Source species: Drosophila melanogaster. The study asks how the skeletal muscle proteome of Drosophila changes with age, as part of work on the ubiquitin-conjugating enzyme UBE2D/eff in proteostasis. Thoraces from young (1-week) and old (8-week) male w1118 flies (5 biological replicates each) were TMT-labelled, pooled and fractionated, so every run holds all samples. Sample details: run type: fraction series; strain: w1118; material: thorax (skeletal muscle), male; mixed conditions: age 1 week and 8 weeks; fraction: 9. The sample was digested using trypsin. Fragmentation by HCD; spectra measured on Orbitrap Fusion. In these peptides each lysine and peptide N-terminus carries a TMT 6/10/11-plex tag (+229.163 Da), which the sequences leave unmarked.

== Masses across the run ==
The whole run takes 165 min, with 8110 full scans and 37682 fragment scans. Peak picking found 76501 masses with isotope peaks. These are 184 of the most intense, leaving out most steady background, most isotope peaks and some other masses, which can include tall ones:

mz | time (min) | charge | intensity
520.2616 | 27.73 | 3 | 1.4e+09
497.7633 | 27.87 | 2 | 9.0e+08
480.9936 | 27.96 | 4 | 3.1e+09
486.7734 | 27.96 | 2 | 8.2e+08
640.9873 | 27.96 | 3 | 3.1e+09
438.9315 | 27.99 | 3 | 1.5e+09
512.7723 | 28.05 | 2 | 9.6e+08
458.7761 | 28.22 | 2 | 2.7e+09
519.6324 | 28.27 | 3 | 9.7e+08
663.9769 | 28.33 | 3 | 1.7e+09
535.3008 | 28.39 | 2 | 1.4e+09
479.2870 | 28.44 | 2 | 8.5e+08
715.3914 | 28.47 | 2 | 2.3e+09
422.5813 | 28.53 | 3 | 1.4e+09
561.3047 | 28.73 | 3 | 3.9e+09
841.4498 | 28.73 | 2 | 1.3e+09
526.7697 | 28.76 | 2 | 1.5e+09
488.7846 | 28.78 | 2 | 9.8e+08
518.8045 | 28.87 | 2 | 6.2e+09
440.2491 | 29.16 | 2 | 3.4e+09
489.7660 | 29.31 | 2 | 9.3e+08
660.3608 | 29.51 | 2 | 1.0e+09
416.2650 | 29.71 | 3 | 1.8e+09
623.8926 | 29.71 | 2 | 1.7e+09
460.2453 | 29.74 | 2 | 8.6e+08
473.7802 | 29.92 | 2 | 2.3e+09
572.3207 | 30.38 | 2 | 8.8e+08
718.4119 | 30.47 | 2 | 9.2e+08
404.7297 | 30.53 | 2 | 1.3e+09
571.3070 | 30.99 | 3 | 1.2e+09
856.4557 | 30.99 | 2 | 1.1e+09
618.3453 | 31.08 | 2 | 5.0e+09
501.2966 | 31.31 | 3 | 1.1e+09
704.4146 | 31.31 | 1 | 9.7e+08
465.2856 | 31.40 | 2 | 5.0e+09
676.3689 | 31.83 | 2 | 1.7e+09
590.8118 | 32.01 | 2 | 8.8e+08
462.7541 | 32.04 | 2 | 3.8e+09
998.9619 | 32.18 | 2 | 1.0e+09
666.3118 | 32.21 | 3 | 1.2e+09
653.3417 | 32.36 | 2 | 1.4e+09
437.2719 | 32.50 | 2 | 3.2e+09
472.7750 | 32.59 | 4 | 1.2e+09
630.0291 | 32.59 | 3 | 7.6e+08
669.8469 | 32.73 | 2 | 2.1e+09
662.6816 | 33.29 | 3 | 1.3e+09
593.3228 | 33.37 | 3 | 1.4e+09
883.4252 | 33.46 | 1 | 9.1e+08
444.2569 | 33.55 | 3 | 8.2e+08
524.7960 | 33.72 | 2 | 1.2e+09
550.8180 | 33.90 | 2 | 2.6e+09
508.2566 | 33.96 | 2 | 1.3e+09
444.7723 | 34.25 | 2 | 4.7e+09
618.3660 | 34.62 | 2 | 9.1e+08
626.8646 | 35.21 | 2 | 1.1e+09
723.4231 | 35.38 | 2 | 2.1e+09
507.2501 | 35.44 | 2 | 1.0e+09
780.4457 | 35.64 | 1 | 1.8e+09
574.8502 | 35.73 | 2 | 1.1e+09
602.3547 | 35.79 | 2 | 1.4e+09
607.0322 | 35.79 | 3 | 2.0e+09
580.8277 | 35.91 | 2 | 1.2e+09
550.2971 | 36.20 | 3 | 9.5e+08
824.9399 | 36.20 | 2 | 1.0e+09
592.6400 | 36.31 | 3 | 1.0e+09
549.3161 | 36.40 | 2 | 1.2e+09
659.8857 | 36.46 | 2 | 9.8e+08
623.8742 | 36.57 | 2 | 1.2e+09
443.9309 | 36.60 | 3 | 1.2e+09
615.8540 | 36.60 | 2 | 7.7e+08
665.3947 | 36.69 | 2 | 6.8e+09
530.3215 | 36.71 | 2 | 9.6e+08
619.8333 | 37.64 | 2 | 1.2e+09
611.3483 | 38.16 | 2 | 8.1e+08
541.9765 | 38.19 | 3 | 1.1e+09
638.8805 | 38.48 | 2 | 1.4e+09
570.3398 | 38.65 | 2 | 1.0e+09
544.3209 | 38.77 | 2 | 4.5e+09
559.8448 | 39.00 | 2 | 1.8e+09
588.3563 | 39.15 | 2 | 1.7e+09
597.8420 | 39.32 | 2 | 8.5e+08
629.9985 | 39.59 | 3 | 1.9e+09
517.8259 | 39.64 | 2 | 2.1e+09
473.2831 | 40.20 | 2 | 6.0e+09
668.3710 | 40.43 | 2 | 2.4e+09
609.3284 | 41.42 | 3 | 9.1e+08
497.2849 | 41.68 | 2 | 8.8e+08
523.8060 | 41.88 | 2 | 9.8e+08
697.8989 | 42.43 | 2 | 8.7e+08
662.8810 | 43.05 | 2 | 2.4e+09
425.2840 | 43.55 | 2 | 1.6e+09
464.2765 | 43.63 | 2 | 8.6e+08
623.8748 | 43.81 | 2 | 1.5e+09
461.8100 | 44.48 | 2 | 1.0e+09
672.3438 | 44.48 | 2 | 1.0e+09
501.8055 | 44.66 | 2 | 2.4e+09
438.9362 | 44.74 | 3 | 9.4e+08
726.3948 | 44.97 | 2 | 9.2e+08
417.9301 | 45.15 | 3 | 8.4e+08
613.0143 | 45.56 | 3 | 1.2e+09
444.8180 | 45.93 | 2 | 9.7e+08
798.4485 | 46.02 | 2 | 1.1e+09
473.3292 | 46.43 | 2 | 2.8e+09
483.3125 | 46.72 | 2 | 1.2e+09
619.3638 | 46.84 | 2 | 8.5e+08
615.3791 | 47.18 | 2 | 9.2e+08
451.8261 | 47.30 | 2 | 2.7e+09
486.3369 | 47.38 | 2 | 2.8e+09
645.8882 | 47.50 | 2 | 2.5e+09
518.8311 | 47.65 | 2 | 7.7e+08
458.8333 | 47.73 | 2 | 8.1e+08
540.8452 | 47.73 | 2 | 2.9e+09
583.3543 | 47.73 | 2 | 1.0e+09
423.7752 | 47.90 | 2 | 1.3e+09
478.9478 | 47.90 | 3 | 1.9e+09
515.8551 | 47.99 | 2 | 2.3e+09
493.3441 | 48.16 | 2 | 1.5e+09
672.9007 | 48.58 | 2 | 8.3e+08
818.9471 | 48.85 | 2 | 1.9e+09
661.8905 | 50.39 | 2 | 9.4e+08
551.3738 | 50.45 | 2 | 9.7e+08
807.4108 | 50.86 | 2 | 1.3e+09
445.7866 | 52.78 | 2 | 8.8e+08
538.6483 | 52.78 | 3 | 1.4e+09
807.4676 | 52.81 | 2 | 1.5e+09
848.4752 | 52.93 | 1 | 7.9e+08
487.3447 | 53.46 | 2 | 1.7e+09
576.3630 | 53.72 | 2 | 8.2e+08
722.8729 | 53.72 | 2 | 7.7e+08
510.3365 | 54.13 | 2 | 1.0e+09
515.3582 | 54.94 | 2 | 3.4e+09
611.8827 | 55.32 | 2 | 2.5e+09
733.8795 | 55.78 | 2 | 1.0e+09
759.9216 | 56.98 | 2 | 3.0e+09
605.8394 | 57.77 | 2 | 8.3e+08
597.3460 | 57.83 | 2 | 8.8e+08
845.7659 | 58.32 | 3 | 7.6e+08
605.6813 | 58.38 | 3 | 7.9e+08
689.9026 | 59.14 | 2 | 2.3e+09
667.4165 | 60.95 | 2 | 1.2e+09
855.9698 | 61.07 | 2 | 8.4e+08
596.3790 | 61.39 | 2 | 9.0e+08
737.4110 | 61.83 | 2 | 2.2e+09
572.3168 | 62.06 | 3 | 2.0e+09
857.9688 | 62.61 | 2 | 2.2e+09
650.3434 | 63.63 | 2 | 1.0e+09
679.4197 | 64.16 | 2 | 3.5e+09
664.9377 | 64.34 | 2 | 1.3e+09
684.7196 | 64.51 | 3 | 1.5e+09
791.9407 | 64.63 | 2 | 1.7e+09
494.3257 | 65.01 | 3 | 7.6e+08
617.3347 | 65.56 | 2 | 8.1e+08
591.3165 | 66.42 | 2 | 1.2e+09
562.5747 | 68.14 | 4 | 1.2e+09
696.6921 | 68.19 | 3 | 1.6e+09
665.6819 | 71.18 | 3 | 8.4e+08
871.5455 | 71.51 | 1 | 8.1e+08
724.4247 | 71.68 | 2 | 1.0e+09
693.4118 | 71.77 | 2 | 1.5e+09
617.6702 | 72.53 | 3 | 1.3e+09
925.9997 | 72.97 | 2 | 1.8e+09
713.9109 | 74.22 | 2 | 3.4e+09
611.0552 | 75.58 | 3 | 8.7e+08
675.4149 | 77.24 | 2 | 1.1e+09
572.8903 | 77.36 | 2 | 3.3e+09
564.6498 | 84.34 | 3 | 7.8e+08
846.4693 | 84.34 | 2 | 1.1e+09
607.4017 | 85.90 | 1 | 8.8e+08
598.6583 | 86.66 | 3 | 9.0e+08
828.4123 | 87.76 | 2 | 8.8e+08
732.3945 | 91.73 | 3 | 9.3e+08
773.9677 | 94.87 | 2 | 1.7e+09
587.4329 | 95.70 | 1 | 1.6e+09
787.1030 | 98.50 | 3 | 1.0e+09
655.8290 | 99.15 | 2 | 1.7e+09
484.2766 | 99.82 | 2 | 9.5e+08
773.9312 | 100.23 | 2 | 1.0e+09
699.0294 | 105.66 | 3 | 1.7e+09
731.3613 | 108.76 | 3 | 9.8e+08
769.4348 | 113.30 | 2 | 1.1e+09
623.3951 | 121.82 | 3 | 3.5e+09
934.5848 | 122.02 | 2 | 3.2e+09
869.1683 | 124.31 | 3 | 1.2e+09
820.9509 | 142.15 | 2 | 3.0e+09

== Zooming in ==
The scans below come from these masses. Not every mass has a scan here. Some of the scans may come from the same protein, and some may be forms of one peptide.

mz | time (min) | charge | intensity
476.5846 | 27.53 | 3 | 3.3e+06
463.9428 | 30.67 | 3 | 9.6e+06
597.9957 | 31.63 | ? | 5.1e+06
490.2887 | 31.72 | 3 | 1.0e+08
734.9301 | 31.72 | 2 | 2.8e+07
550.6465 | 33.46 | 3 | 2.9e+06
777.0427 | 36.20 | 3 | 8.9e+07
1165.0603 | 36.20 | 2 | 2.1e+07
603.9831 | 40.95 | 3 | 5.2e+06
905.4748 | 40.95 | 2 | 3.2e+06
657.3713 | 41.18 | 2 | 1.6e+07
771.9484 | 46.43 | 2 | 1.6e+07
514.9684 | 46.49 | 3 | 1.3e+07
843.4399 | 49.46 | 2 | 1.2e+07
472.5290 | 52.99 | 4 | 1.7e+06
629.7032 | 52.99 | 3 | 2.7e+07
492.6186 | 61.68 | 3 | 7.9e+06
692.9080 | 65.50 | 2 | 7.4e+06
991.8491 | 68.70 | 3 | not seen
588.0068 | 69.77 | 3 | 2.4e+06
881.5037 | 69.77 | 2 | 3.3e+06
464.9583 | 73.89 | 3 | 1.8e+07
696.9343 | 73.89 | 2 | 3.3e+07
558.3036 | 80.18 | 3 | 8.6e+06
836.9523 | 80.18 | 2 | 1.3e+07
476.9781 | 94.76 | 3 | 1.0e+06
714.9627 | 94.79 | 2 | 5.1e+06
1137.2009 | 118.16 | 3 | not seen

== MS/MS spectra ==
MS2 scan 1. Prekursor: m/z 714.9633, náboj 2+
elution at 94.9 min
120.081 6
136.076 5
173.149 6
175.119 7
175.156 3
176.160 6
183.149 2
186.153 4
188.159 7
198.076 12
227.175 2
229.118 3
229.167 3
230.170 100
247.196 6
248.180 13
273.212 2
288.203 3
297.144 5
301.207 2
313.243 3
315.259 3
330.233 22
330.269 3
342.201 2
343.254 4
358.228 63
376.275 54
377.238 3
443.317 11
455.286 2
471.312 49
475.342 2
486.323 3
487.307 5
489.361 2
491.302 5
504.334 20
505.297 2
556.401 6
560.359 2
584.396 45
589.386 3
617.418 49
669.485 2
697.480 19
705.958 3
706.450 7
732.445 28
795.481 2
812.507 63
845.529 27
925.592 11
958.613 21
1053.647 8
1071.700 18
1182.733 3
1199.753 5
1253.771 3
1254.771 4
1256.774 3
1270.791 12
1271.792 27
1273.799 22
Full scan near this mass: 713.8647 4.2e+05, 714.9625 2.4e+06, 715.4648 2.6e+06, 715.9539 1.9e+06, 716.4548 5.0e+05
Hits:
1. QLLLDLQK | 99%
Source protein: Isoform S of Glucose transporter type 1 (Glut1, Q8IRI6-7) (or a close relative)
Interpreted peaks: 227.175 = int. LL | 229.118 = int. LD | 230.170 = intact tag | 330.233 = a1 | 342.201 = int. LLD | 358.228 = b1 | 376.275 = y1 | 443.317 = a2 | 455.286 = int. LLLD | 471.312 = b2 | 486.323 = y2-H2O | 487.307 = y2-NH3 | 504.334 = y2 | 556.401 = a3 | 584.396 = b3 | 617.418 = y3 | 669.485 = a4 | 697.480 = b4 | 705.958 = precursor-H2O^2 | 706.450 = precursor-NH3^2 | 732.445 = y4 | 795.481 = b5-NH3 | 812.507 = b5 | 845.529 = y5 | 925.592 = b6 | 958.613 = y6 | 1053.647 = b7 | 1071.700 = y7

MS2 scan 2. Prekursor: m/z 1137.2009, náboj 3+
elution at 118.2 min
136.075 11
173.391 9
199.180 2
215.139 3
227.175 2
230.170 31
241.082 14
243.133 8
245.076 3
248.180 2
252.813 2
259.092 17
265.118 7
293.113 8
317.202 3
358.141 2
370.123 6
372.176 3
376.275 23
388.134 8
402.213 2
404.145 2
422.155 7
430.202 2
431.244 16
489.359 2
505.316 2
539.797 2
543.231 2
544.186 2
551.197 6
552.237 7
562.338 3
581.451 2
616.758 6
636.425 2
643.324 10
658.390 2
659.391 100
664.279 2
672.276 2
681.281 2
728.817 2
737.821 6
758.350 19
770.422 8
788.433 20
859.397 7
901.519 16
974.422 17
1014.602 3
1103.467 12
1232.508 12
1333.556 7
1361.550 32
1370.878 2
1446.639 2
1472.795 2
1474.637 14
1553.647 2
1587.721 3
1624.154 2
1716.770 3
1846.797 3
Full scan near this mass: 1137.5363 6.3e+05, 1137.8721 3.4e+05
Hits:
1. SNPDDTDEEEIIEEYEEEIIEPGEK | 99%
Source protein: Uncharacterized protein, isoform B (CG9480, A0A0B4LH29)
Interpreted peaks: 136.075 = imm Y | 199.180 = int. II-CO | 215.139 = int. EI-CO | 227.175 = int. II | 230.170 = intact tag | 241.082 = int. EE-H2O | 243.133 = int. EI | 245.076 = int. DE | 259.092 = int. EE | 265.118 = int. EY-CO | 293.113 = int. EY | 317.202 = b1 | 370.123 = int. EEE-H2O | 372.176 = int. EEI | 376.275 = y1 | 388.134 = int. EEE | 404.145 = int. EEY-H2O | 422.155 = int. EEY | 431.244 = b2 | 505.316 = y2 | 544.186 = int. PDDTD | 551.197 = int. EEYE | 562.338 = y3 | 643.324 = b4 | 659.391 = y4 | 758.350 = b5 | 770.422 = y5-H2O | 788.433 = y5 | 859.397 = b6 | 901.519 = y6 | 974.422 = b7 | 1014.602 = y7 | 1103.467 = b8 | 1232.508 = b9 | 1333.556 = a10 | 1361.550 = b10 | 1446.639 = a11 | 1474.637 = b11 | 1587.721 = b12 | 1716.770 = b13

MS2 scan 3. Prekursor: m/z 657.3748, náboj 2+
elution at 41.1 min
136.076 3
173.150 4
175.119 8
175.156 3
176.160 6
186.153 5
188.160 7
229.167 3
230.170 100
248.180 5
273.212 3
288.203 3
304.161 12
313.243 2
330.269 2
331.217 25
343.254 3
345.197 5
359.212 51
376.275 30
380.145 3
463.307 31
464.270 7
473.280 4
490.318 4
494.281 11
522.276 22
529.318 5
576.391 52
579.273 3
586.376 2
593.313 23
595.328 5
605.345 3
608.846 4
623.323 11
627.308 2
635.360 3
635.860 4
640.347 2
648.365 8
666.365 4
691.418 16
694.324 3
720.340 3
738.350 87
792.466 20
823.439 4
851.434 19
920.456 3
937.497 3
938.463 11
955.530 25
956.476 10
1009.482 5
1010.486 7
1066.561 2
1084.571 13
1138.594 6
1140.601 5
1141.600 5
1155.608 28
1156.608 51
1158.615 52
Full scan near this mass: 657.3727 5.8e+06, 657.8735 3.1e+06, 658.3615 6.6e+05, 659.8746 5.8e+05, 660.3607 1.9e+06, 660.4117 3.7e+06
Hits:
1. EYTDLSK | 90%
Source protein: PAT complex subunit CCDC47 (CG17593, Q8SZL8)
Interpreted peaks: 136.076 = imm Y | 230.170 = intact tag | 331.217 = a1 | 359.212 = b1 | 376.275 = y1 | 380.145 = int. YTD | 463.307 = y2 | 494.281 = a2 | 522.276 = b2 | 576.391 = y3 | 595.328 = a3 | 623.323 = b3 | 648.365 = precursor-H2O^2 | 691.418 = y4 | 720.340 = b4-H2O | 738.350 = b4 | 792.466 = y5 | 823.439 = a5 | 851.434 = b5 | 920.456 = b6-H2O | 938.463 = b6 | 955.530 = y6

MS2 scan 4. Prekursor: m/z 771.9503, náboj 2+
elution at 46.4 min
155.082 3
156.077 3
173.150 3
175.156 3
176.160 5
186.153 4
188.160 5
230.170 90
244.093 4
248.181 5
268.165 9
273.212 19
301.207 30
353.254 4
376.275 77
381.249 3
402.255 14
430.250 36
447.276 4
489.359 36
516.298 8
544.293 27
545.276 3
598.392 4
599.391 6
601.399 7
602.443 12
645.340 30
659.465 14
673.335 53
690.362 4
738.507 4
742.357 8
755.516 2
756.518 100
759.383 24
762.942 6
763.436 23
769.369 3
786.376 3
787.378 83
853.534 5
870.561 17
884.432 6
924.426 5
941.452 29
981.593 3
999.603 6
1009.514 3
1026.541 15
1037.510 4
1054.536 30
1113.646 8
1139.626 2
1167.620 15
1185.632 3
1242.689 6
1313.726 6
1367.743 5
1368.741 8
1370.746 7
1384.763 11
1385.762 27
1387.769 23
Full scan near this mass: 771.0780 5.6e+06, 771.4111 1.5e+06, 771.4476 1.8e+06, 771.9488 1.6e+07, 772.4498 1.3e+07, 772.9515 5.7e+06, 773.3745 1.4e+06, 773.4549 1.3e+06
Hits:
1. AENENPGLIK | 99%
Source protein: PAT complex subunit CCDC47 (CG17593, Q8SZL8)
Interpreted peaks: 155.082 = int. PG | 230.170 = intact tag | 244.093 = int. EN | 268.165 = int. PGL | 273.212 = a1 | 301.207 = b1 | 376.275 = y1 | 381.249 = int. PGLI | 402.255 = a2 | 430.250 = b2 | 489.359 = y2 | 516.298 = a3 | 544.293 = b3 | 602.443 = y3 | 645.340 = a4 | 659.465 = y4 | 673.335 = b4 | 756.518 = y5 | 759.383 = a5 | 762.942 = precursor-H2O^2 | 763.436 = precursor-NH3^2 | 769.369 = b5-H2O | 787.378 = b5 | 853.534 = y6-NH3 | 870.561 = y6 | 884.432 = b6 | 924.426 = b7-NH3 | 941.452 = b7 | 981.593 = y7-H2O | 999.603 = y7 | 1026.541 = a8 | 1037.510 = b8-NH3 | 1054.536 = b8 | 1113.646 = y8 | 1139.626 = a9 | 1167.620 = b9 | 1242.689 = y9

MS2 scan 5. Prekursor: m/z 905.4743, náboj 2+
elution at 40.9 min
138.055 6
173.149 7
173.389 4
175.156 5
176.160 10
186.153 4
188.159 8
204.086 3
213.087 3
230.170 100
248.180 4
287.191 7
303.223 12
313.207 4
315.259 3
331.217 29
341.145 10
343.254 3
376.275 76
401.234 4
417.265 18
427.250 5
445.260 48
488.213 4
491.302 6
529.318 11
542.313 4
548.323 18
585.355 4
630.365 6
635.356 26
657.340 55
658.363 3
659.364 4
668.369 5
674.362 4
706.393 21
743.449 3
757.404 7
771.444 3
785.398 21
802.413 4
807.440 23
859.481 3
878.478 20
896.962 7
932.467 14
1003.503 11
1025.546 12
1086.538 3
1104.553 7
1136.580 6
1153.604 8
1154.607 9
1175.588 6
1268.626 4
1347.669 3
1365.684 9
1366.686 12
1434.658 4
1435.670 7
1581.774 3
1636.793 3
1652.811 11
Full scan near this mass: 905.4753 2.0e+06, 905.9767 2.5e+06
Hits:
1. TNPDQFATASGDK | 99%
Source protein: GM21396p (tex, Q8MSF3)
Interpreted peaks: 213.087 = int. PD | 230.170 = intact tag | 303.223 = a1 | 331.217 = b1 | 341.145 = int. PDQ | 376.275 = y1 | 417.265 = a2 | 427.250 = b2-H2O | 445.260 = b2 | 488.213 = int. PDQF | 491.302 = y2 | 542.313 = b3 | 548.323 = y3 | 635.356 = y4 | 657.340 = b4 | 706.393 = y5 | 757.404 = a5 | 785.398 = b5 | 807.440 = y6 | 878.478 = y7 | 896.962 = precursor-NH3^2 | 932.467 = b6 | 1003.503 = b7 | 1025.546 = y8 | 1086.538 = b8-H2O | 1104.553 = b8 | 1136.580 = y9-NH3 | 1153.604 = y9 | 1154.607 = y9 M+1 | 1175.588 = b9 | 1268.626 = y10 | 1347.669 = y11-H2O | 1365.684 = y11 | 1366.686 = y11 M+1 | 1434.658 = b12

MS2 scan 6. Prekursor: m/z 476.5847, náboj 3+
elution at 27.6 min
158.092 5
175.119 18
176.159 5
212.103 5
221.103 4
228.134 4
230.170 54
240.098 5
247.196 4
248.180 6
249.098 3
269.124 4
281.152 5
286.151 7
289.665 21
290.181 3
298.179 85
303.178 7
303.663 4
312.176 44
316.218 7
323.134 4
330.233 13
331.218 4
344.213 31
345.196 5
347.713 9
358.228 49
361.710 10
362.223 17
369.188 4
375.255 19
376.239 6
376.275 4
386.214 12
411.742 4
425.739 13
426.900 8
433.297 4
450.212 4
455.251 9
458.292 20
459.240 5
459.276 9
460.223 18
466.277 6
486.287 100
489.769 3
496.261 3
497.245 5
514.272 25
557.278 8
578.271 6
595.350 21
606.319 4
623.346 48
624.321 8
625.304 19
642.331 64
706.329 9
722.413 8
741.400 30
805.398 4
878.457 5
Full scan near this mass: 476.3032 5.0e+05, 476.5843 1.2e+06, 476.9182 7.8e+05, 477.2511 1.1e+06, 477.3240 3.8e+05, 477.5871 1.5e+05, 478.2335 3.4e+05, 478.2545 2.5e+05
Hits:
1. QQHVQQM[Oxidation]QR | 99%
Source protein: SD22308p (anon-EST:Posey262, Q9VZ66)
Interpreted peaks: 158.092 = y1-NH3 | 175.119 = y1 | 228.134 = int. VQ | 230.170 = intact tag | 286.151 = y2-NH3 | 303.178 = y2 | 303.663 = b3-NH3^2 | 312.176 = b3^2 | 330.233 = a1 | 358.228 = b1 | 361.710 = b4^2 | 386.214 = y3-CH4SO | 425.739 = b5^2 | 450.212 = y3 | 455.251 = precursor-CH4SO^3 | 458.292 = a2 | 486.287 = b2 | 489.769 = b6^2 | 514.272 = y4-CH4SO | 578.271 = y4 | 595.350 = a3 | 606.319 = b3-NH3 | 623.346 = b3 | 642.331 = y5-CH4SO | 706.329 = y5 | 722.413 = b4 | 741.400 = y6-CH4SO | 805.398 = y6 | 878.457 = y7-CH4SO

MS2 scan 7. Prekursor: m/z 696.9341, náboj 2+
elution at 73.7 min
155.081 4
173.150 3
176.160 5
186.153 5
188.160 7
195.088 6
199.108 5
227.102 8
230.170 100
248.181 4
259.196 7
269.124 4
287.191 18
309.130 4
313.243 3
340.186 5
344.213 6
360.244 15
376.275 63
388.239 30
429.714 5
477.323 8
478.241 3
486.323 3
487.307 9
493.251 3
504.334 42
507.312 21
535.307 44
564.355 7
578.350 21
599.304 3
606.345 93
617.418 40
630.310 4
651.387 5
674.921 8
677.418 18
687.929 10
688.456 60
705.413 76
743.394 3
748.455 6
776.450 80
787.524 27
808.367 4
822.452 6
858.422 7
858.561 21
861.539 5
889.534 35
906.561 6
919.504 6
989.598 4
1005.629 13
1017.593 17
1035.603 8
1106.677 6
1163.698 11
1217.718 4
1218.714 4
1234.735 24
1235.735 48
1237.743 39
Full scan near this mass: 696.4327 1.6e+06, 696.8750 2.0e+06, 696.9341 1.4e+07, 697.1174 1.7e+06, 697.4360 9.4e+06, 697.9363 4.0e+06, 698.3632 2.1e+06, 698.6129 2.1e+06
Hits:
1. GTFAVALQK | 99%
Source protein: Signal peptidase complex subunit 2 (Spase25, Q9VYY2)
Interpreted peaks: 230.170 = intact tag | 259.196 = a1 | 287.191 = b1 | 360.244 = a2 | 376.275 = y1 | 388.239 = b2 | 486.323 = y2-H2O | 487.307 = y2-NH3 | 504.334 = y2 | 507.312 = a3 | 535.307 = b3 | 578.350 = a4 | 606.345 = b4 | 617.418 = y3 | 677.418 = a5 | 687.929 = precursor-H2O^2 | 688.456 = y4 | 705.413 = b5 | 748.455 = a6 | 776.450 = b6 | 787.524 = y5 | 858.561 = y6 | 861.539 = a7 | 889.534 = b7 | 989.598 = a8 | 1005.629 = y7 | 1017.593 = b8 | 1106.677 = y8

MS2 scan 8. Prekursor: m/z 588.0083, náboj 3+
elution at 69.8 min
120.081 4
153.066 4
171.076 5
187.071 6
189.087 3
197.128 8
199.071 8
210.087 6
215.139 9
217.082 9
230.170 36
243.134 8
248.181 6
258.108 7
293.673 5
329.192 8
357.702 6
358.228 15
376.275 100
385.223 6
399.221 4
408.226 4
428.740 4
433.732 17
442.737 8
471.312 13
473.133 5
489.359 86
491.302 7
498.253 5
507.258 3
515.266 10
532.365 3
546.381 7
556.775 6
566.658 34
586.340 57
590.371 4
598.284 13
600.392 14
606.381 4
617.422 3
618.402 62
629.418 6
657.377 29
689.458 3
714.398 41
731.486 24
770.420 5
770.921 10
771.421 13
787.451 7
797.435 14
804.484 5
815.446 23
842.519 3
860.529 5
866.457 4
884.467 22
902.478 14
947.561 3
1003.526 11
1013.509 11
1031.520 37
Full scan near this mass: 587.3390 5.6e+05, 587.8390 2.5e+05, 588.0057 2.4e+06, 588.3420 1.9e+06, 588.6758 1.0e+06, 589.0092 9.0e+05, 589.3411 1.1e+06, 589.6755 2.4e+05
Hits:
1. QLDAGTSELELK | 90%
Source protein: Cytochrome P450 9c1 (Cyp9c1, Q9W130)
Interpreted peaks: 171.076 = int. TS-H2O | 187.071 = int. DA | 189.087 = int. TS | 199.071 = int. SE-H2O | 215.139 = int. EL-CO | 217.082 = int. SE | 230.170 = intact tag | 243.134 = int. EL | 358.228 = b1 | 376.275 = y1 | 471.312 = b2 | 489.359 = y2 | 586.340 = b3 | 600.392 = y3-H2O | 618.402 = y3 | 657.377 = b4 | 714.398 = b5 | 731.486 = y4 | 787.451 = a6 | 797.435 = b6-H2O | 815.446 = b6 | 842.519 = y5-H2O | 860.529 = y5 | 884.467 = b7-H2O | 902.478 = b7 | 947.561 = y6 | 1003.526 = a8 | 1013.509 = b8-H2O | 1031.520 = b8

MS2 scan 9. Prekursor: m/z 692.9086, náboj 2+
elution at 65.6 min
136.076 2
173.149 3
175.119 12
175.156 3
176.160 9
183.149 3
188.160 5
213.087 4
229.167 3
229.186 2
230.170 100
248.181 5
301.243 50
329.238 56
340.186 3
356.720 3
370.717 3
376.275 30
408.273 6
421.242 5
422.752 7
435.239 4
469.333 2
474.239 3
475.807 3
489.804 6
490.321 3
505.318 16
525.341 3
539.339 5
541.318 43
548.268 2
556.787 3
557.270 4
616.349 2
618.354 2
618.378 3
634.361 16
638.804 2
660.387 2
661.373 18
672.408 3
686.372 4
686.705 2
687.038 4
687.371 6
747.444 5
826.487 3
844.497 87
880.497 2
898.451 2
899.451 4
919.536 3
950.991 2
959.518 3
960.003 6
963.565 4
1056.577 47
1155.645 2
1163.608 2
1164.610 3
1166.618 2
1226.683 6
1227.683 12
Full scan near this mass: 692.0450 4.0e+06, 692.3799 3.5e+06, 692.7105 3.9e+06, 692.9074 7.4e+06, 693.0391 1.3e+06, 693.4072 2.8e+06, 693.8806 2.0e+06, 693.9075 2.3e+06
Hits:
1. VPDPLEEK | 99%
Source protein: ATP-dependent DNA helicase II subunit 2 (ku80, L0CQ20)
Interpreted peaks: 213.087 = int. PD | 230.170 = intact tag | 301.243 = a1 | 329.238 = b1 | 340.186 = int. PLE | 376.275 = y1 | 422.752 = y5^2 | 505.318 = y2 | 541.318 = b3 | 616.349 = y3-H2O | 634.361 = y3 | 747.444 = y4 | 826.487 = y5-H2O | 844.497 = y5 | 880.497 = b6 | 959.518 = y6 | 1056.577 = y7

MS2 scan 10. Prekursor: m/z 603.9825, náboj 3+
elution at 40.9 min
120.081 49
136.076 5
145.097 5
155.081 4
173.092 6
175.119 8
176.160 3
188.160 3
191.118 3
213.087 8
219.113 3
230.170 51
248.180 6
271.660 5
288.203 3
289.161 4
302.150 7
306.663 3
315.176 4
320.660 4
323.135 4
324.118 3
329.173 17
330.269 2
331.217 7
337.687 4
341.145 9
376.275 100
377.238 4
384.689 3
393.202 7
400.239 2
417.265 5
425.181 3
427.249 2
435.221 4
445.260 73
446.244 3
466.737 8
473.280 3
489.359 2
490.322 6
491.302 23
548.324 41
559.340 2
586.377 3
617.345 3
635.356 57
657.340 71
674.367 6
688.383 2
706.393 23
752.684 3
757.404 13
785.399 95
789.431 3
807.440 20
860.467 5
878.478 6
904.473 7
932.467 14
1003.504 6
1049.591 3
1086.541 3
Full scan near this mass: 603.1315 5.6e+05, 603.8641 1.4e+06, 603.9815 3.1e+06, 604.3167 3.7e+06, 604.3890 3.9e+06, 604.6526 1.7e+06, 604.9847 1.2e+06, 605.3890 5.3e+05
The same neutral mass as scan 5, in a different charge state and at about the same time. Shared peaks include that scan's b7, y1, y2, y3, y4, y5, y6 and y7.
Hits:
1. TNPDQFATASGDK | 99%
Source protein: GM21396p (tex, Q8MSF3)
Interpreted peaks: 120.081 = imm F | 145.097 = int. AT-CO | 155.081 = int. AT-H2O | 173.092 = int. AT | 191.118 = int. FA-CO | 213.087 = int. PD | 219.113 = int. FA | 230.170 = intact tag | 331.217 = b1 | 341.145 = int. PDQ | 376.275 = y1 | 417.265 = a2 | 427.249 = b2-H2O | 445.260 = b2 | 491.302 = y2 | 548.324 = y3 | 617.345 = y4-H2O | 635.356 = y4 | 657.340 = b4 | 688.383 = y5-H2O | 706.393 = y5 | 757.404 = a5 | 785.399 = b5 | 789.431 = y6-H2O | 807.440 = y6 | 860.467 = y7-H2O | 878.478 = y7 | 904.473 = a6 | 932.467 = b6 | 1003.504 = b7 | 1086.541 = b8-H2O

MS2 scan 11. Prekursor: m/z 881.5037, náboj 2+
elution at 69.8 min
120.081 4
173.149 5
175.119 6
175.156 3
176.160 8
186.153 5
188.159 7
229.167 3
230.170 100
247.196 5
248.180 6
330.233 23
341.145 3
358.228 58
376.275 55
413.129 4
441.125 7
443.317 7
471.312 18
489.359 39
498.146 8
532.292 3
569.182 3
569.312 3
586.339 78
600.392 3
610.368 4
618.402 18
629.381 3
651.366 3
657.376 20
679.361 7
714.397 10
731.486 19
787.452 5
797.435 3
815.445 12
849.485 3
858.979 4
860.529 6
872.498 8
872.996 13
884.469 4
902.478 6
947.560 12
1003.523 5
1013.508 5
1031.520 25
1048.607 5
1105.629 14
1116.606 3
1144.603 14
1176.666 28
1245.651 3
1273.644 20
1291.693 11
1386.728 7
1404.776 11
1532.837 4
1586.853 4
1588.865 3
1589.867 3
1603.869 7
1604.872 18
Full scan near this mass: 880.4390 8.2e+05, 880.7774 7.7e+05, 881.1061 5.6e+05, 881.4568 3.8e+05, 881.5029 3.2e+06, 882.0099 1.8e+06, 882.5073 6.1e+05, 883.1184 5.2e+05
The same neutral mass as scan 8, in a different charge state and at about the same time. Recurring here: scan 8's b7, b8, y1, y2, y3, y4, y5 and y6.
Hits:
1. QLDAGTSELELK | 99%
Source protein: Cytochrome P450 9c1 (Cyp9c1, Q9W130)
Interpreted peaks: 230.170 = intact tag | 330.233 = a1 | 358.228 = b1 | 376.275 = y1 | 443.317 = a2 | 471.312 = b2 | 489.359 = y2 | 569.312 = b3-NH3 | 586.339 = b3 | 600.392 = y3-H2O | 618.402 = y3 | 629.381 = a4 | 657.376 = b4 | 714.397 = b5 | 731.486 = y4 | 787.452 = a6 | 797.435 = b6-H2O | 815.445 = b6 | 860.529 = y5 | 872.498 = precursor-H2O^2 | 872.996 = precursor-NH3^2 | 884.469 = b7-H2O | 902.478 = b7 | 947.560 = y6 | 1003.523 = a8 | 1013.508 = b8-H2O | 1031.520 = b8 | 1048.607 = y7 | 1105.629 = y8 | 1116.606 = a9 | 1144.603 = b9 | 1176.666 = y9 | 1245.651 = a10 | 1273.644 = b10 | 1291.693 = y10 | 1386.728 = b11 | 1404.776 = y11

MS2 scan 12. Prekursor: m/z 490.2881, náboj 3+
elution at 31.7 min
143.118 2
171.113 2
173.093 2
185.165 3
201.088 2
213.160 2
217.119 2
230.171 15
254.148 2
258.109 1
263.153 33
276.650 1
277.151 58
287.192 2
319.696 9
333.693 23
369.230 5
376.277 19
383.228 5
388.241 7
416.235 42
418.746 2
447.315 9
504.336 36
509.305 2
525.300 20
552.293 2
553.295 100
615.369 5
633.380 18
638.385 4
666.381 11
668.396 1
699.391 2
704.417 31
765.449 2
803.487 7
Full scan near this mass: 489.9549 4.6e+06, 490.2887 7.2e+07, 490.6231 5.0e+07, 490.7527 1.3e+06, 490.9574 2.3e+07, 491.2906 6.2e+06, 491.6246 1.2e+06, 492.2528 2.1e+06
Hits:
1. GEHLVAEGAK | 99%
Source protein: Probable prefoldin subunit 2 (Pfdn2, Q9VTE5)
Interpreted peaks: 143.118 = int. VA-CO | 171.113 = int. VA | 173.093 = int. AE-CO | 185.165 = int. LV-CO | 201.088 = int. AE | 213.160 = int. LV | 230.171 = intact tag | 258.109 = int. AEG | 277.151 = b3^2 | 287.192 = b1 | 333.693 = b4^2 | 376.277 = y1 | 383.228 = b5^2 | 388.241 = a2 | 416.235 = b2 | 418.746 = b6^2 | 447.315 = y2 | 504.336 = y3 | 525.300 = a3 | 553.295 = b3 | 615.369 = y4-H2O | 633.380 = y4 | 638.385 = a4 | 666.381 = b4 | 704.417 = y5 | 765.449 = b5 | 803.487 = y6

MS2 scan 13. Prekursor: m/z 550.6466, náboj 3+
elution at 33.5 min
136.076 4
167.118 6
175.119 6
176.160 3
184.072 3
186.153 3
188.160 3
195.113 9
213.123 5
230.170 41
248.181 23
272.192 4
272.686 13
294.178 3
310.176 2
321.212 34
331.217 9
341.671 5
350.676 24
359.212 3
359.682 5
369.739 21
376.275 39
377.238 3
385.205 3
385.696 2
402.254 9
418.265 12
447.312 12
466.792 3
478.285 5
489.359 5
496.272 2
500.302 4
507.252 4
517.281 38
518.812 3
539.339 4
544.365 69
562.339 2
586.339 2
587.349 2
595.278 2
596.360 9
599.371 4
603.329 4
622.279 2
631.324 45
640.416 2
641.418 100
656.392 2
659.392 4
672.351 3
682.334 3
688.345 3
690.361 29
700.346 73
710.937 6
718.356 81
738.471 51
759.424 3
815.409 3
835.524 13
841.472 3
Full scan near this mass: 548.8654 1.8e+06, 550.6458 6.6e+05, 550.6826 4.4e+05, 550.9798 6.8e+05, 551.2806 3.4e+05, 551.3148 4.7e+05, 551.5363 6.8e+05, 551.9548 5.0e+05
Hits:
1. TADNSPPPPPAK | 99%
Source protein: Neurabin-1 (Spn, M9NFI9)
Interpreted peaks: 167.118 = int. PP-CO | 195.113 = int. PP | 230.170 = intact tag | 272.686 = y3^2 | 321.212 = y4^2 | 331.217 = b1 | 369.739 = y5^2 | 376.275 = y1 | 402.254 = b2 | 418.265 = y6^2 | 447.312 = y2 | 466.792 = y7^2 | 517.281 = b3 | 544.365 = y3 | 603.329 = a4 | 631.324 = b4 | 641.418 = y4 | 690.361 = a5 | 700.346 = b5-H2O | 718.356 = b5 | 738.471 = y5 | 815.409 = b6 | 835.524 = y6

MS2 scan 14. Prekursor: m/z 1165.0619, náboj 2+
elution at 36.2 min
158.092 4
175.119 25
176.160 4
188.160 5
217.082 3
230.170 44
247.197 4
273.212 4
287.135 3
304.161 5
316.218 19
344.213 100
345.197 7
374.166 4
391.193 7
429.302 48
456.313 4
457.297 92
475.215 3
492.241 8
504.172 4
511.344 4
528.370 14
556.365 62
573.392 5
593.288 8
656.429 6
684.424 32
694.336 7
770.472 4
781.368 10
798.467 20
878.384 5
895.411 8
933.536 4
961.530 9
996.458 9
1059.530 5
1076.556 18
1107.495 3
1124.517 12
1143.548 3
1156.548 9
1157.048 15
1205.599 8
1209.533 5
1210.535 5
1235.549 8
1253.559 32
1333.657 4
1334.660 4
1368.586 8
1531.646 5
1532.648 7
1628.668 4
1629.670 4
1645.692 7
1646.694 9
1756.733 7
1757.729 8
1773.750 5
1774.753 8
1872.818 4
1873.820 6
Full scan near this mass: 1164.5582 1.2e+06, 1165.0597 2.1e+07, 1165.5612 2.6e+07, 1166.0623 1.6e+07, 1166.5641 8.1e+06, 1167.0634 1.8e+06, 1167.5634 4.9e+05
Hits:
1. NLVQNYDEQTNSTTTSER | 99%
Source protein: Uncharacterized protein, isoform B (CG9480, A0A0B4LH29)
Interpreted peaks: 158.092 = y1-NH3 | 175.119 = y1 | 217.082 = int. SE | 230.170 = intact tag | 287.135 = y2-NH3 | 304.161 = y2 | 316.218 = a1 | 344.213 = b1 | 374.166 = y3-NH3 | 391.193 = y3 | 429.302 = a2 | 457.297 = b2 | 475.215 = y4-NH3 | 492.241 = y4 | 528.370 = a3 | 556.365 = b3 | 593.288 = y5 | 656.429 = a4 | 684.424 = b4 | 694.336 = y6 | 770.472 = a5 | 781.368 = y7 | 798.467 = b5 | 878.384 = y8-NH3 | 895.411 = y8 | 933.536 = a6 | 961.530 = b6 | 996.458 = y9 | 1059.530 = b7-NH3 | 1076.556 = b7 | 1107.495 = y10-NH3 | 1124.517 = y10 | 1156.548 = precursor-NH3^2 | 1157.048 = precursor-NH3^2 M+1 | 1205.599 = b8 | 1235.549 = y11-H2O | 1253.559 = y11 | 1333.657 = b9 | 1334.660 = b9 M+1 | 1368.586 = y12 | 1531.646 = y13 | 1532.648 = y13 M+1 | 1628.668 = y14-NH3 | 1629.670 = y14-NH3 M+1 | 1645.692 = y14 | 1646.694 = y14 M+1 | 1756.733 = y15-NH3 | 1757.729 = y15-NH3 M+1 | 1773.750 = y15 | 1774.753 = y15 M+1 | 1872.818 = y16 | 1873.820 = y16 M+1

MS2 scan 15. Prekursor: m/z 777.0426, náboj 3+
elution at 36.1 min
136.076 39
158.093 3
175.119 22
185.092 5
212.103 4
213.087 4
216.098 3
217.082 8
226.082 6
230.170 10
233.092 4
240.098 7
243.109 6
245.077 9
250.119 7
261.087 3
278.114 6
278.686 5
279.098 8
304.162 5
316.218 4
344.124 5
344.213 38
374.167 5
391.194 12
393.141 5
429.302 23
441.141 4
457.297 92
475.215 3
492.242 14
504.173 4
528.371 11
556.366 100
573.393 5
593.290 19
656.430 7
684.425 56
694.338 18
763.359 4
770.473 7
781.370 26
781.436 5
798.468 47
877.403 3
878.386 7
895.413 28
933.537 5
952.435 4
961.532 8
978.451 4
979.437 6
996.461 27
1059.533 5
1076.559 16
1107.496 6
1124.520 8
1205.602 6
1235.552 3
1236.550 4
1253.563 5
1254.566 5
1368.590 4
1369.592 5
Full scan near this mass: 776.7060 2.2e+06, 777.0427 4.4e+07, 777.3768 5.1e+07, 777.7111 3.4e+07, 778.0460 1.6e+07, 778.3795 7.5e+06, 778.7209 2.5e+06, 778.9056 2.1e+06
Same neutral mass as scan 14, in a different charge state and at about the same time. The peaks in common include that scan's y5, y6, y7, y8, y9, y10, y11 and y12.
Hits:
1. NLVQNYDEQTNSTTTSER | 99%
Source protein: Uncharacterized protein, isoform B (CG9480, A0A0B4LH29)
Interpreted peaks: 136.076 = imm Y | 158.093 = y1-NH3 | 175.119 = y1 | 216.098 = int. TN | 217.082 = int. SE | 230.170 = intact tag | 243.109 = int. QN | 245.077 = int. DE | 250.119 = int. NY-CO | 278.114 = int. NY | 279.098 = int. YD | 304.162 = y2 | 316.218 = a1 | 344.213 = b1 | 374.167 = y3-NH3 | 391.194 = y3 | 393.141 = int. NYD | 429.302 = a2 | 457.297 = b2 | 475.215 = y4-NH3 | 492.242 = y4 | 528.371 = a3 | 556.366 = b3 | 593.290 = y5 | 656.430 = a4 | 684.425 = b4 | 694.338 = y6 | 763.359 = y7-H2O | 770.473 = a5 | 781.370 = y7 | 781.436 = b5-NH3 | 798.468 = b5 | 877.403 = y8-H2O | 878.386 = y8-NH3 | 895.413 = y8 | 933.537 = a6 | 961.532 = b6 | 978.451 = y9-H2O | 979.437 = y9-NH3 | 996.461 = y9 | 1059.533 = b7-NH3 | 1076.559 = b7 | 1107.496 = y10-NH3 | 1124.520 = y10 | 1205.602 = b8 | 1235.552 = y11-H2O | 1236.550 = y11-H2O M+1 | 1253.563 = y11 | 1254.566 = y11 M+1 | 1368.590 = y12 | 1369.592 = y12 M+1

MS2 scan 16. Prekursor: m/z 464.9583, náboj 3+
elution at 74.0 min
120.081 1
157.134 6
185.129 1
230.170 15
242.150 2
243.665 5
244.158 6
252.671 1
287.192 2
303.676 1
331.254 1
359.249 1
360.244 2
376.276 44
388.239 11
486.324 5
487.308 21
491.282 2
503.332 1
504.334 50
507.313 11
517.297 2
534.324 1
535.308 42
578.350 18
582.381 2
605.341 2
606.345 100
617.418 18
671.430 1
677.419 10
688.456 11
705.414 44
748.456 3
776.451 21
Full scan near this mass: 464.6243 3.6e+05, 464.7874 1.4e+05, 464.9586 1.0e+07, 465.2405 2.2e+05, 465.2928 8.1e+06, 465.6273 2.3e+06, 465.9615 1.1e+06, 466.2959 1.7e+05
The same neutral mass as scan 7, at another charge and at about the same time. Recurring here: scan 7's b3, b4, b5, b6, y1, y2, y3 and y4.
Hits:
1. GTFAVALQK | 99%
Source protein: Signal peptidase complex subunit 2 (Spase25, Q9VYY2)
Interpreted peaks: 120.081 = imm F | 157.134 = int. AL-CO | 185.129 = int. AL | 230.170 = intact tag | 242.150 = int. LQ | 244.158 = y2-NH3^2 | 252.671 = y2^2 | 287.192 = b1 | 359.249 = y1-NH3 | 360.244 = a2 | 376.276 = y1 | 388.239 = b2 | 486.324 = y2-H2O | 487.308 = y2-NH3 | 504.334 = y2 | 507.313 = a3 | 517.297 = b3-H2O | 535.308 = b3 | 578.350 = a4 | 606.345 = b4 | 617.418 = y3 | 671.430 = y4-NH3 | 677.419 = a5 | 688.456 = y4 | 705.414 = b5 | 748.456 = a6 | 776.451 = b6

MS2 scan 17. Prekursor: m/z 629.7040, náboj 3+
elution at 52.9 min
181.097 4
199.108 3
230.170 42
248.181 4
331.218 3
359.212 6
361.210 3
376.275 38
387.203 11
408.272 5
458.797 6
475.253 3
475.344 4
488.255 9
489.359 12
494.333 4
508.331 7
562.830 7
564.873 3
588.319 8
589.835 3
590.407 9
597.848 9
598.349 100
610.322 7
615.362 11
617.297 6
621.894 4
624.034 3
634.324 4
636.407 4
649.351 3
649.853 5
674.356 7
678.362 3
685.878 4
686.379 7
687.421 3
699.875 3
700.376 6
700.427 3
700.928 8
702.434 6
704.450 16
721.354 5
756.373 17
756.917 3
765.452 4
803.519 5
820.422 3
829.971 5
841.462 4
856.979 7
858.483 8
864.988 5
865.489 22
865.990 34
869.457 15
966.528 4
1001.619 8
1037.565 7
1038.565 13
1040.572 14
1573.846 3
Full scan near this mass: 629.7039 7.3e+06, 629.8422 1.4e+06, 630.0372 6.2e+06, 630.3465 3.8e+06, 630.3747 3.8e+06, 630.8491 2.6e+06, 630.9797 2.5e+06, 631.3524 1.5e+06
Hits:
1. EEERLPTVNTIK | 99%
Source protein: Alanine--glyoxylate aminotransferase (Agxt, Q9W3Z3)
Interpreted peaks: 230.170 = intact tag | 331.218 = a1 | 359.212 = b1 | 376.275 = y1 | 387.203 = b4^2 | 488.255 = b2 | 489.359 = y2 | 590.407 = y3 | 617.297 = b3 | 624.034 = precursor-NH3^3 | 649.351 = b9^2 | 649.853 = b9^2 M+1 | 687.421 = y4-NH3 | 699.875 = b10^2 | 700.427 = y10^2 | 704.450 = y4 | 756.373 = b4-NH3 | 803.519 = y5 | 869.457 = b5-NH3 | 1001.619 = y7

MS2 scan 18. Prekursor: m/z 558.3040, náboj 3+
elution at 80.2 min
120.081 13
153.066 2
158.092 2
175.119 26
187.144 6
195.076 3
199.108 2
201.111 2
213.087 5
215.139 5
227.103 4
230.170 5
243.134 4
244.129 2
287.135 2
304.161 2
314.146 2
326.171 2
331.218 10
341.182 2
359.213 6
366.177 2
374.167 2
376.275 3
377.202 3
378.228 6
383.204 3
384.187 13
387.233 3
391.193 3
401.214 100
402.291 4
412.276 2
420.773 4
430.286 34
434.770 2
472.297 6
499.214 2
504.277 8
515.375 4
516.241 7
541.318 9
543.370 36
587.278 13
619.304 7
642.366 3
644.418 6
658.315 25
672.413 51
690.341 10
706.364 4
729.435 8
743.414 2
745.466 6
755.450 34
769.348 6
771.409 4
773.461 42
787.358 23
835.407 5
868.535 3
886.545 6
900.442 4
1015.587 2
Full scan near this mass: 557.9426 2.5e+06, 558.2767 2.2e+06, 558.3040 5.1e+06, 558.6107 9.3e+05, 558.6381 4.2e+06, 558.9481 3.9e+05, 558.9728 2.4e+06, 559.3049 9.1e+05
Hits:
1. TVIETLEAADPER | 99%
Source protein: Probable prefoldin subunit 2 (Pfdn2, Q9VTE5)
Interpreted peaks: 158.092 = y1-NH3 | 175.119 = y1 | 187.144 = int. TL-CO | 199.108 = int. PE-CO | 201.111 = y3^2 | 213.087 = int. DP | 215.139 = int. TL | 227.103 = int. PE | 230.170 = intact tag | 243.134 = int. IE | 287.135 = y2-NH3 | 304.161 = y2 | 331.218 = b1 | 383.204 = y3-H2O | 384.187 = y3-NH3 | 401.214 = y3 | 402.291 = a2 | 412.276 = b2-H2O | 430.286 = b2 | 499.214 = y4-NH3 | 515.375 = a3 | 516.241 = y4 | 543.370 = b3 | 587.278 = y5 | 644.418 = a4 | 658.315 = y6 | 672.413 = b4 | 745.466 = a5 | 755.450 = b5-H2O | 769.348 = y7-H2O | 773.461 = b5 | 787.358 = y7 | 868.535 = b6-H2O | 886.545 = b6 | 900.442 = y8 | 1015.587 = b7
Another precursor seems to contribute: ELSM[Oxidation]EFADITDR/3 at m/z 557.94, with 391.193 = y3 | 472.297 = b2 | 504.277 = y4 | 619.304 = y5 | 690.341 = y6 | 706.364 = b4 | 835.407 = b5

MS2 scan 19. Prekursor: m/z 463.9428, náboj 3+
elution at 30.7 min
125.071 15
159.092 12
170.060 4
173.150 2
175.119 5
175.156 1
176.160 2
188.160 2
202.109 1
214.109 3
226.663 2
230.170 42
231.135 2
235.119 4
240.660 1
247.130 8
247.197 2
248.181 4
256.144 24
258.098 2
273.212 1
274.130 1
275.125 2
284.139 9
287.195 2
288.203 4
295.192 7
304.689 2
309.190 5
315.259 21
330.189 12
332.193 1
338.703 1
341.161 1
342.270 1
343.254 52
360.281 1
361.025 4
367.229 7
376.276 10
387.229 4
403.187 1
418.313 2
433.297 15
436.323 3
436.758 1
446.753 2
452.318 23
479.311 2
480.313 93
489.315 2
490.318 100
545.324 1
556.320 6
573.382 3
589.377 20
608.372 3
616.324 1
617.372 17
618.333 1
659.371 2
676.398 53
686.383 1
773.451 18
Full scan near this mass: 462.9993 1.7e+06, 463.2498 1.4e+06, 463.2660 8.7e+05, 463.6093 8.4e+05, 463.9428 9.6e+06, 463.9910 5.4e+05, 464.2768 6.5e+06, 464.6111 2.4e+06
Hits:
1. IHHPWGGK | 99%
Source protein: GH04039p (Dmel\CG3625, Q9VPN0)
Interpreted peaks: 159.092 = imm W | 230.170 = intact tag | 235.119 = int. HP | 240.660 = b2^2 | 247.130 = int. HH-CO | 256.144 = int. PW-CO | 275.125 = int. HH | 284.139 = int. PW | 309.190 = b3^2 | 315.259 = a1 | 330.189 = y4-NH3^2 | 338.703 = y4^2 | 341.161 = int. PWG | 343.254 = b1 | 376.276 = y1 | 387.229 = y5^2 | 433.297 = y2 | 452.318 = a2 | 480.313 = b2 | 490.318 = y3 | 589.377 = a3 | 617.372 = b3 | 659.371 = y4-NH3 | 676.398 = y4 | 773.451 = y5

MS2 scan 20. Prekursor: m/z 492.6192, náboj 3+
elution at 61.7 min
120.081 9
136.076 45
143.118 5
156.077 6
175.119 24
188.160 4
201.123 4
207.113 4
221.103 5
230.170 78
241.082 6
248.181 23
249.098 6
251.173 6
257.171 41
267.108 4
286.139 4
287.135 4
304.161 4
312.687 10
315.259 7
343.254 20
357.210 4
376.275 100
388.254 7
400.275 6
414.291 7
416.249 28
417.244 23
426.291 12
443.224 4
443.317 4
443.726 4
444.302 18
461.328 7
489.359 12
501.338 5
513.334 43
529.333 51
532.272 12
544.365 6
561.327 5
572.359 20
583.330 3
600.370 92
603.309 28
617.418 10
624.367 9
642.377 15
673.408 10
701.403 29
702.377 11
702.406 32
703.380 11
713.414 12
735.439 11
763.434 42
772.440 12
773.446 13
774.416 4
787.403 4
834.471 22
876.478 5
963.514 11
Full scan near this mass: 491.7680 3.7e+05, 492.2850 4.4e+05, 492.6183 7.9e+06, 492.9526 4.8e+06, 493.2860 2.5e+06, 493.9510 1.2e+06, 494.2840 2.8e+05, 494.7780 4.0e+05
Hits:
1. WLAYAEHK | 99%
Source protein: Breast carcinoma-amplified sequence 3 homolog (rudhira, Q8SY41)
Interpreted peaks: 136.076 = imm Y | 230.170 = intact tag | 249.098 = int. EH-H2O | 257.171 = y2^2 | 267.108 = int. EH | 312.687 = y3-H2O^2 | 357.210 = y4^2 | 376.275 = y1 | 388.254 = a1 | 416.249 = b1 | 501.338 = a2 | 513.334 = y2 | 529.333 = b2 | 600.370 = b3 | 624.367 = y3-H2O | 642.377 = y3 | 713.414 = y4 | 735.439 = a4 | 763.434 = b4 | 834.471 = b5 | 876.478 = y5 | 963.514 = b6
Another precursor seems to contribute: LTQEAVADLER/3 at m/z 491.94, with 175.119 = y1 | 304.161 = y2 | 417.244 = y3 | 444.302 = b2 | 532.272 = y4 | 572.359 = b3 | 603.309 = y5 | 701.403 = b4 | 702.377 = y6 | 772.440 = b5

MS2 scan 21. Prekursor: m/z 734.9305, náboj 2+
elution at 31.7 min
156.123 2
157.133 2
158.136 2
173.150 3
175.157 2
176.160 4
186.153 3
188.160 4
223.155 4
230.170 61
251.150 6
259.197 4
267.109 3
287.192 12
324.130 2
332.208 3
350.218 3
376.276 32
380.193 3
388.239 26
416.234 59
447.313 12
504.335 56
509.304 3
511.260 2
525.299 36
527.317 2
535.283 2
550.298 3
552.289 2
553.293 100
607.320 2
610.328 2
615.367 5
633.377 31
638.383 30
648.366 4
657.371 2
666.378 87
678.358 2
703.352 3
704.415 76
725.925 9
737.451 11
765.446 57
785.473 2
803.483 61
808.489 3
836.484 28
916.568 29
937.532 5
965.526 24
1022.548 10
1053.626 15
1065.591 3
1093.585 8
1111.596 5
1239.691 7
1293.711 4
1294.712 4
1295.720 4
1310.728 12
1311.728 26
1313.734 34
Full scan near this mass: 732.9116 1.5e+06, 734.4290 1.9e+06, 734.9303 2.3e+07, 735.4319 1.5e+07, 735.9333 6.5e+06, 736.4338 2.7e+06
The same neutral mass as scan 12, at another charge and at about the same time. The peaks in common include scan 12's b4, b5, y1, y2, y3, y4, y5 and y6.
Hits:
1. GEHLVAEGAK | 99%
Source protein: Probable prefoldin subunit 2 (Pfdn2, Q9VTE5)
Interpreted peaks: 223.155 = int. HL-CO | 230.170 = intact tag | 251.150 = int. HL | 259.197 = a1 | 267.109 = int. EH | 287.192 = b1 | 350.218 = int. HLV | 376.276 = y1 | 380.193 = int. EHL | 388.239 = a2 | 416.234 = b2 | 447.313 = y2 | 504.335 = y3 | 525.299 = a3 | 527.317 = y8^2 | 535.283 = b3-H2O | 553.293 = b3 | 615.367 = y4-H2O | 633.377 = y4 | 638.383 = a4 | 648.366 = b4-H2O | 666.378 = b4 | 704.415 = y5 | 725.925 = precursor-H2O^2 | 737.451 = a5 | 765.446 = b5 | 785.473 = y6-H2O | 803.483 = y6 | 808.489 = a6 | 836.484 = b6 | 916.568 = y7 | 937.532 = a7 | 965.526 = b7 | 1022.548 = b8 | 1053.626 = y8 | 1065.591 = a9 | 1093.585 = b9

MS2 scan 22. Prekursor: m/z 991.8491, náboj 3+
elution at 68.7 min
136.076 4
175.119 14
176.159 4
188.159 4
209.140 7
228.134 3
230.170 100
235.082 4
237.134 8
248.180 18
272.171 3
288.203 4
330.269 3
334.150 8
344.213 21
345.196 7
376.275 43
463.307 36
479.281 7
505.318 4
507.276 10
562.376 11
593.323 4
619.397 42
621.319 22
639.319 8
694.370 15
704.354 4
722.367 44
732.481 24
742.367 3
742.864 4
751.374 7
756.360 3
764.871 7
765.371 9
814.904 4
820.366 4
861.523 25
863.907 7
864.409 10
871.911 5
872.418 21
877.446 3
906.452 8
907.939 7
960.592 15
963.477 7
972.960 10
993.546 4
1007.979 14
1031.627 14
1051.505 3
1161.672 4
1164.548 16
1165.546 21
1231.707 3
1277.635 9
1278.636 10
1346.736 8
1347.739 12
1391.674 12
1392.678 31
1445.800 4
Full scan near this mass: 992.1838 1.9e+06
Hits:
1. NYNTPSGSNLNHVDAEAVEIGVSK | 99%
Source protein: Breast carcinoma-amplified sequence 3 homolog (rudhira, Q8SY41)
Interpreted peaks: 136.076 = imm Y | 209.140 = int. HV-CO | 228.134 = int. NL | 230.170 = intact tag | 237.134 = int. HV | 344.213 = b1 | 376.275 = y1 | 463.307 = y2 | 479.281 = a2 | 507.276 = b2 | 562.376 = y3 | 593.323 = a3 | 619.397 = y4 | 621.319 = b3 | 694.370 = a4 | 704.354 = b4-H2O | 722.367 = b4 | 732.481 = y5 | 756.360 = b12-NH3^2 | 764.871 = b12^2 | 765.371 = b12^2 M+1 | 861.523 = y6 | 871.911 = b14^2 | 877.446 = y23^3 | 906.452 = b6 | 960.592 = y7 | 963.477 = b7 | 1031.627 = y8 | 1164.548 = b9 | 1165.546 = b9 M+1 | 1231.707 = y10 | 1277.635 = b10 | 1278.636 = b10 M+1 | 1346.736 = y11 | 1347.739 = y11 M+1 | 1391.674 = b11 | 1445.800 = y12

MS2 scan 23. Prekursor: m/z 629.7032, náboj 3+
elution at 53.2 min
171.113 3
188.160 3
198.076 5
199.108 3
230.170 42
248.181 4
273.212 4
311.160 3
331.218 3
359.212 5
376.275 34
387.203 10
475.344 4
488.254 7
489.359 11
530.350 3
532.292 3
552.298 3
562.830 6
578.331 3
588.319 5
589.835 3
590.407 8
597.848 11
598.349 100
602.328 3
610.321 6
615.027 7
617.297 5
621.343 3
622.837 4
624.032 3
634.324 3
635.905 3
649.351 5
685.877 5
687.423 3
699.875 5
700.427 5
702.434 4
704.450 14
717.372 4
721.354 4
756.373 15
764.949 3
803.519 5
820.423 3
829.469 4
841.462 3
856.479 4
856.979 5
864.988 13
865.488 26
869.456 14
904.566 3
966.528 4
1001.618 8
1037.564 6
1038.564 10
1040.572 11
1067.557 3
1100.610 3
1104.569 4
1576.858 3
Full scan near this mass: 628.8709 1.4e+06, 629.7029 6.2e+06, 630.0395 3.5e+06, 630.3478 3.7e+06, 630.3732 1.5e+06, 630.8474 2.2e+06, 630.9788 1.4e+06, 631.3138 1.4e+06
The same precursor as scan 17 and at about the same time. The peaks in common include that scan's b10^2, y1, y2, y3, y4, y5, y7 and y10^2.
Hits:
1. EEERLPTVNTIK | 99%
Source protein: Alanine--glyoxylate aminotransferase (Agxt, Q9W3Z3)
Interpreted peaks: 230.170 = intact tag | 331.218 = a1 | 359.212 = b1 | 376.275 = y1 | 387.203 = b4^2 | 488.254 = b2 | 489.359 = y2 | 590.407 = y3 | 617.297 = b3 | 624.032 = precursor-NH3^3 | 635.905 = y9^2 | 649.351 = b9^2 | 687.423 = y4-NH3 | 699.875 = b10^2 | 700.427 = y10^2 | 704.450 = y4 | 756.373 = b4-NH3 | 764.949 = y11^2 | 803.519 = y5 | 869.456 = b5-NH3 | 904.566 = y6 | 1001.618 = y7 | 1067.557 = b7-NH3

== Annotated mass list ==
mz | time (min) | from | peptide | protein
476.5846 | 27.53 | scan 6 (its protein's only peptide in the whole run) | QQHVQQM[Oxidation]QR | anon-EST:Posey262 (rests on one peptide)
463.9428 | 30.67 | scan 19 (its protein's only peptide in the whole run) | IHHPWGGK | GH04039p (Q9VPN0) (rests on one peptide)
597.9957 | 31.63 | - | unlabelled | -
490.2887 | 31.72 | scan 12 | GEHLVAEGAK | Pfdn2
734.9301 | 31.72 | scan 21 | GEHLVAEGAK | Pfdn2
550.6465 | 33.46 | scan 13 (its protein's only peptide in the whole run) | TADNSPPPPPAK | Spn (rests on one peptide)
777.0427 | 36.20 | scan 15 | NLVQNYDEQTNSTTTSER | Uncharacterized protein, isoform B (A0A0B4LH29)
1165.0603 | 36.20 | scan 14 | NLVQNYDEQTNSTTTSER | Uncharacterized protein, isoform B (A0A0B4LH29)
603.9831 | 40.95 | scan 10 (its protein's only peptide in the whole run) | TNPDQFATASGDK | tex (rests on one peptide)
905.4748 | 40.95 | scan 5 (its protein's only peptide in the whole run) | TNPDQFATASGDK | tex (rests on one peptide)
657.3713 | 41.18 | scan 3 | EYTDLSK | PAT complex subunit CCDC47 (Q8SZL8)
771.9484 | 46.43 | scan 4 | AENENPGLIK | PAT complex subunit CCDC47 (Q8SZL8)
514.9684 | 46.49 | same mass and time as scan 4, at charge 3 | AENENPGLIK | PAT complex subunit CCDC47 (Q8SZL8)
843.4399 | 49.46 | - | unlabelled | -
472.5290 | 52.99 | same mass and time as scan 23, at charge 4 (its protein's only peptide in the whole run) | EEERLPTVNTIK | Agxt (rests on one peptide)
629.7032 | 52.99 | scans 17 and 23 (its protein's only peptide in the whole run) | EEERLPTVNTIK | Agxt (rests on one peptide)
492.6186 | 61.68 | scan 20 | WLAYAEHK | rudhira
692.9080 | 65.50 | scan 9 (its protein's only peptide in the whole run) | VPDPLEEK | ku80 (rests on one peptide)
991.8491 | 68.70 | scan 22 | NYNTPSGSNLNHVDAEAVEIGVSK | rudhira
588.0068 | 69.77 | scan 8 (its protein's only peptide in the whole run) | QLDAGTSELELK | Cyp9c1 (rests on one peptide)
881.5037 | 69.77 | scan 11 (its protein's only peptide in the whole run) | QLDAGTSELELK | Cyp9c1 (rests on one peptide)
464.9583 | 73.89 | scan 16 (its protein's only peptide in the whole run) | GTFAVALQK | Spase25 (rests on one peptide)
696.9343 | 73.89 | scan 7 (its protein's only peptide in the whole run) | GTFAVALQK | Spase25 (rests on one peptide)
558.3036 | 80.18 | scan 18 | TVIETLEAADPER | Pfdn2
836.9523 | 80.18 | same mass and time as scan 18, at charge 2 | TVIETLEAADPER | Pfdn2
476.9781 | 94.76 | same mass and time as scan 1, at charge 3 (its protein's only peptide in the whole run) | QLLLDLQK | Glut1 (or a close relative) (rests on one peptide)
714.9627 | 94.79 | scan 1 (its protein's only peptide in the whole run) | QLLLDLQK | Glut1 (or a close relative) (rests on one peptide)
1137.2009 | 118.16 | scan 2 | SNPDDTDEEEIIEEYEEEIIEPGEK | Uncharacterized protein, isoform B (A0A0B4LH29)

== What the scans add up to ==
- Scans 2, 14 and 15: 2 peptides of Uncharacterized protein, isoform B (CG9480, A0A0B4LH29). These scans cover residues 172-189 and 378-402 of its 440 residues.
- Scans 3 and 4: 2 peptides of PAT complex subunit CCDC47 (CG17593, Q8SZL8). These scans cover residues 192-201 and 277-283 of its 476 residues.
- Scans 12, 18 and 21: 2 peptides of Probable prefoldin subunit 2 (Pfdn2, Q9VTE5). These scans cover residues 45-57 and 117-126 of its 143 residues.
- Scans 20 and 22: 2 peptides of Breast carcinoma-amplified sequence 3 homolog (rudhira, Q8SY41). These scans cover residues 303-310 and 799-822 of its 1122 residues.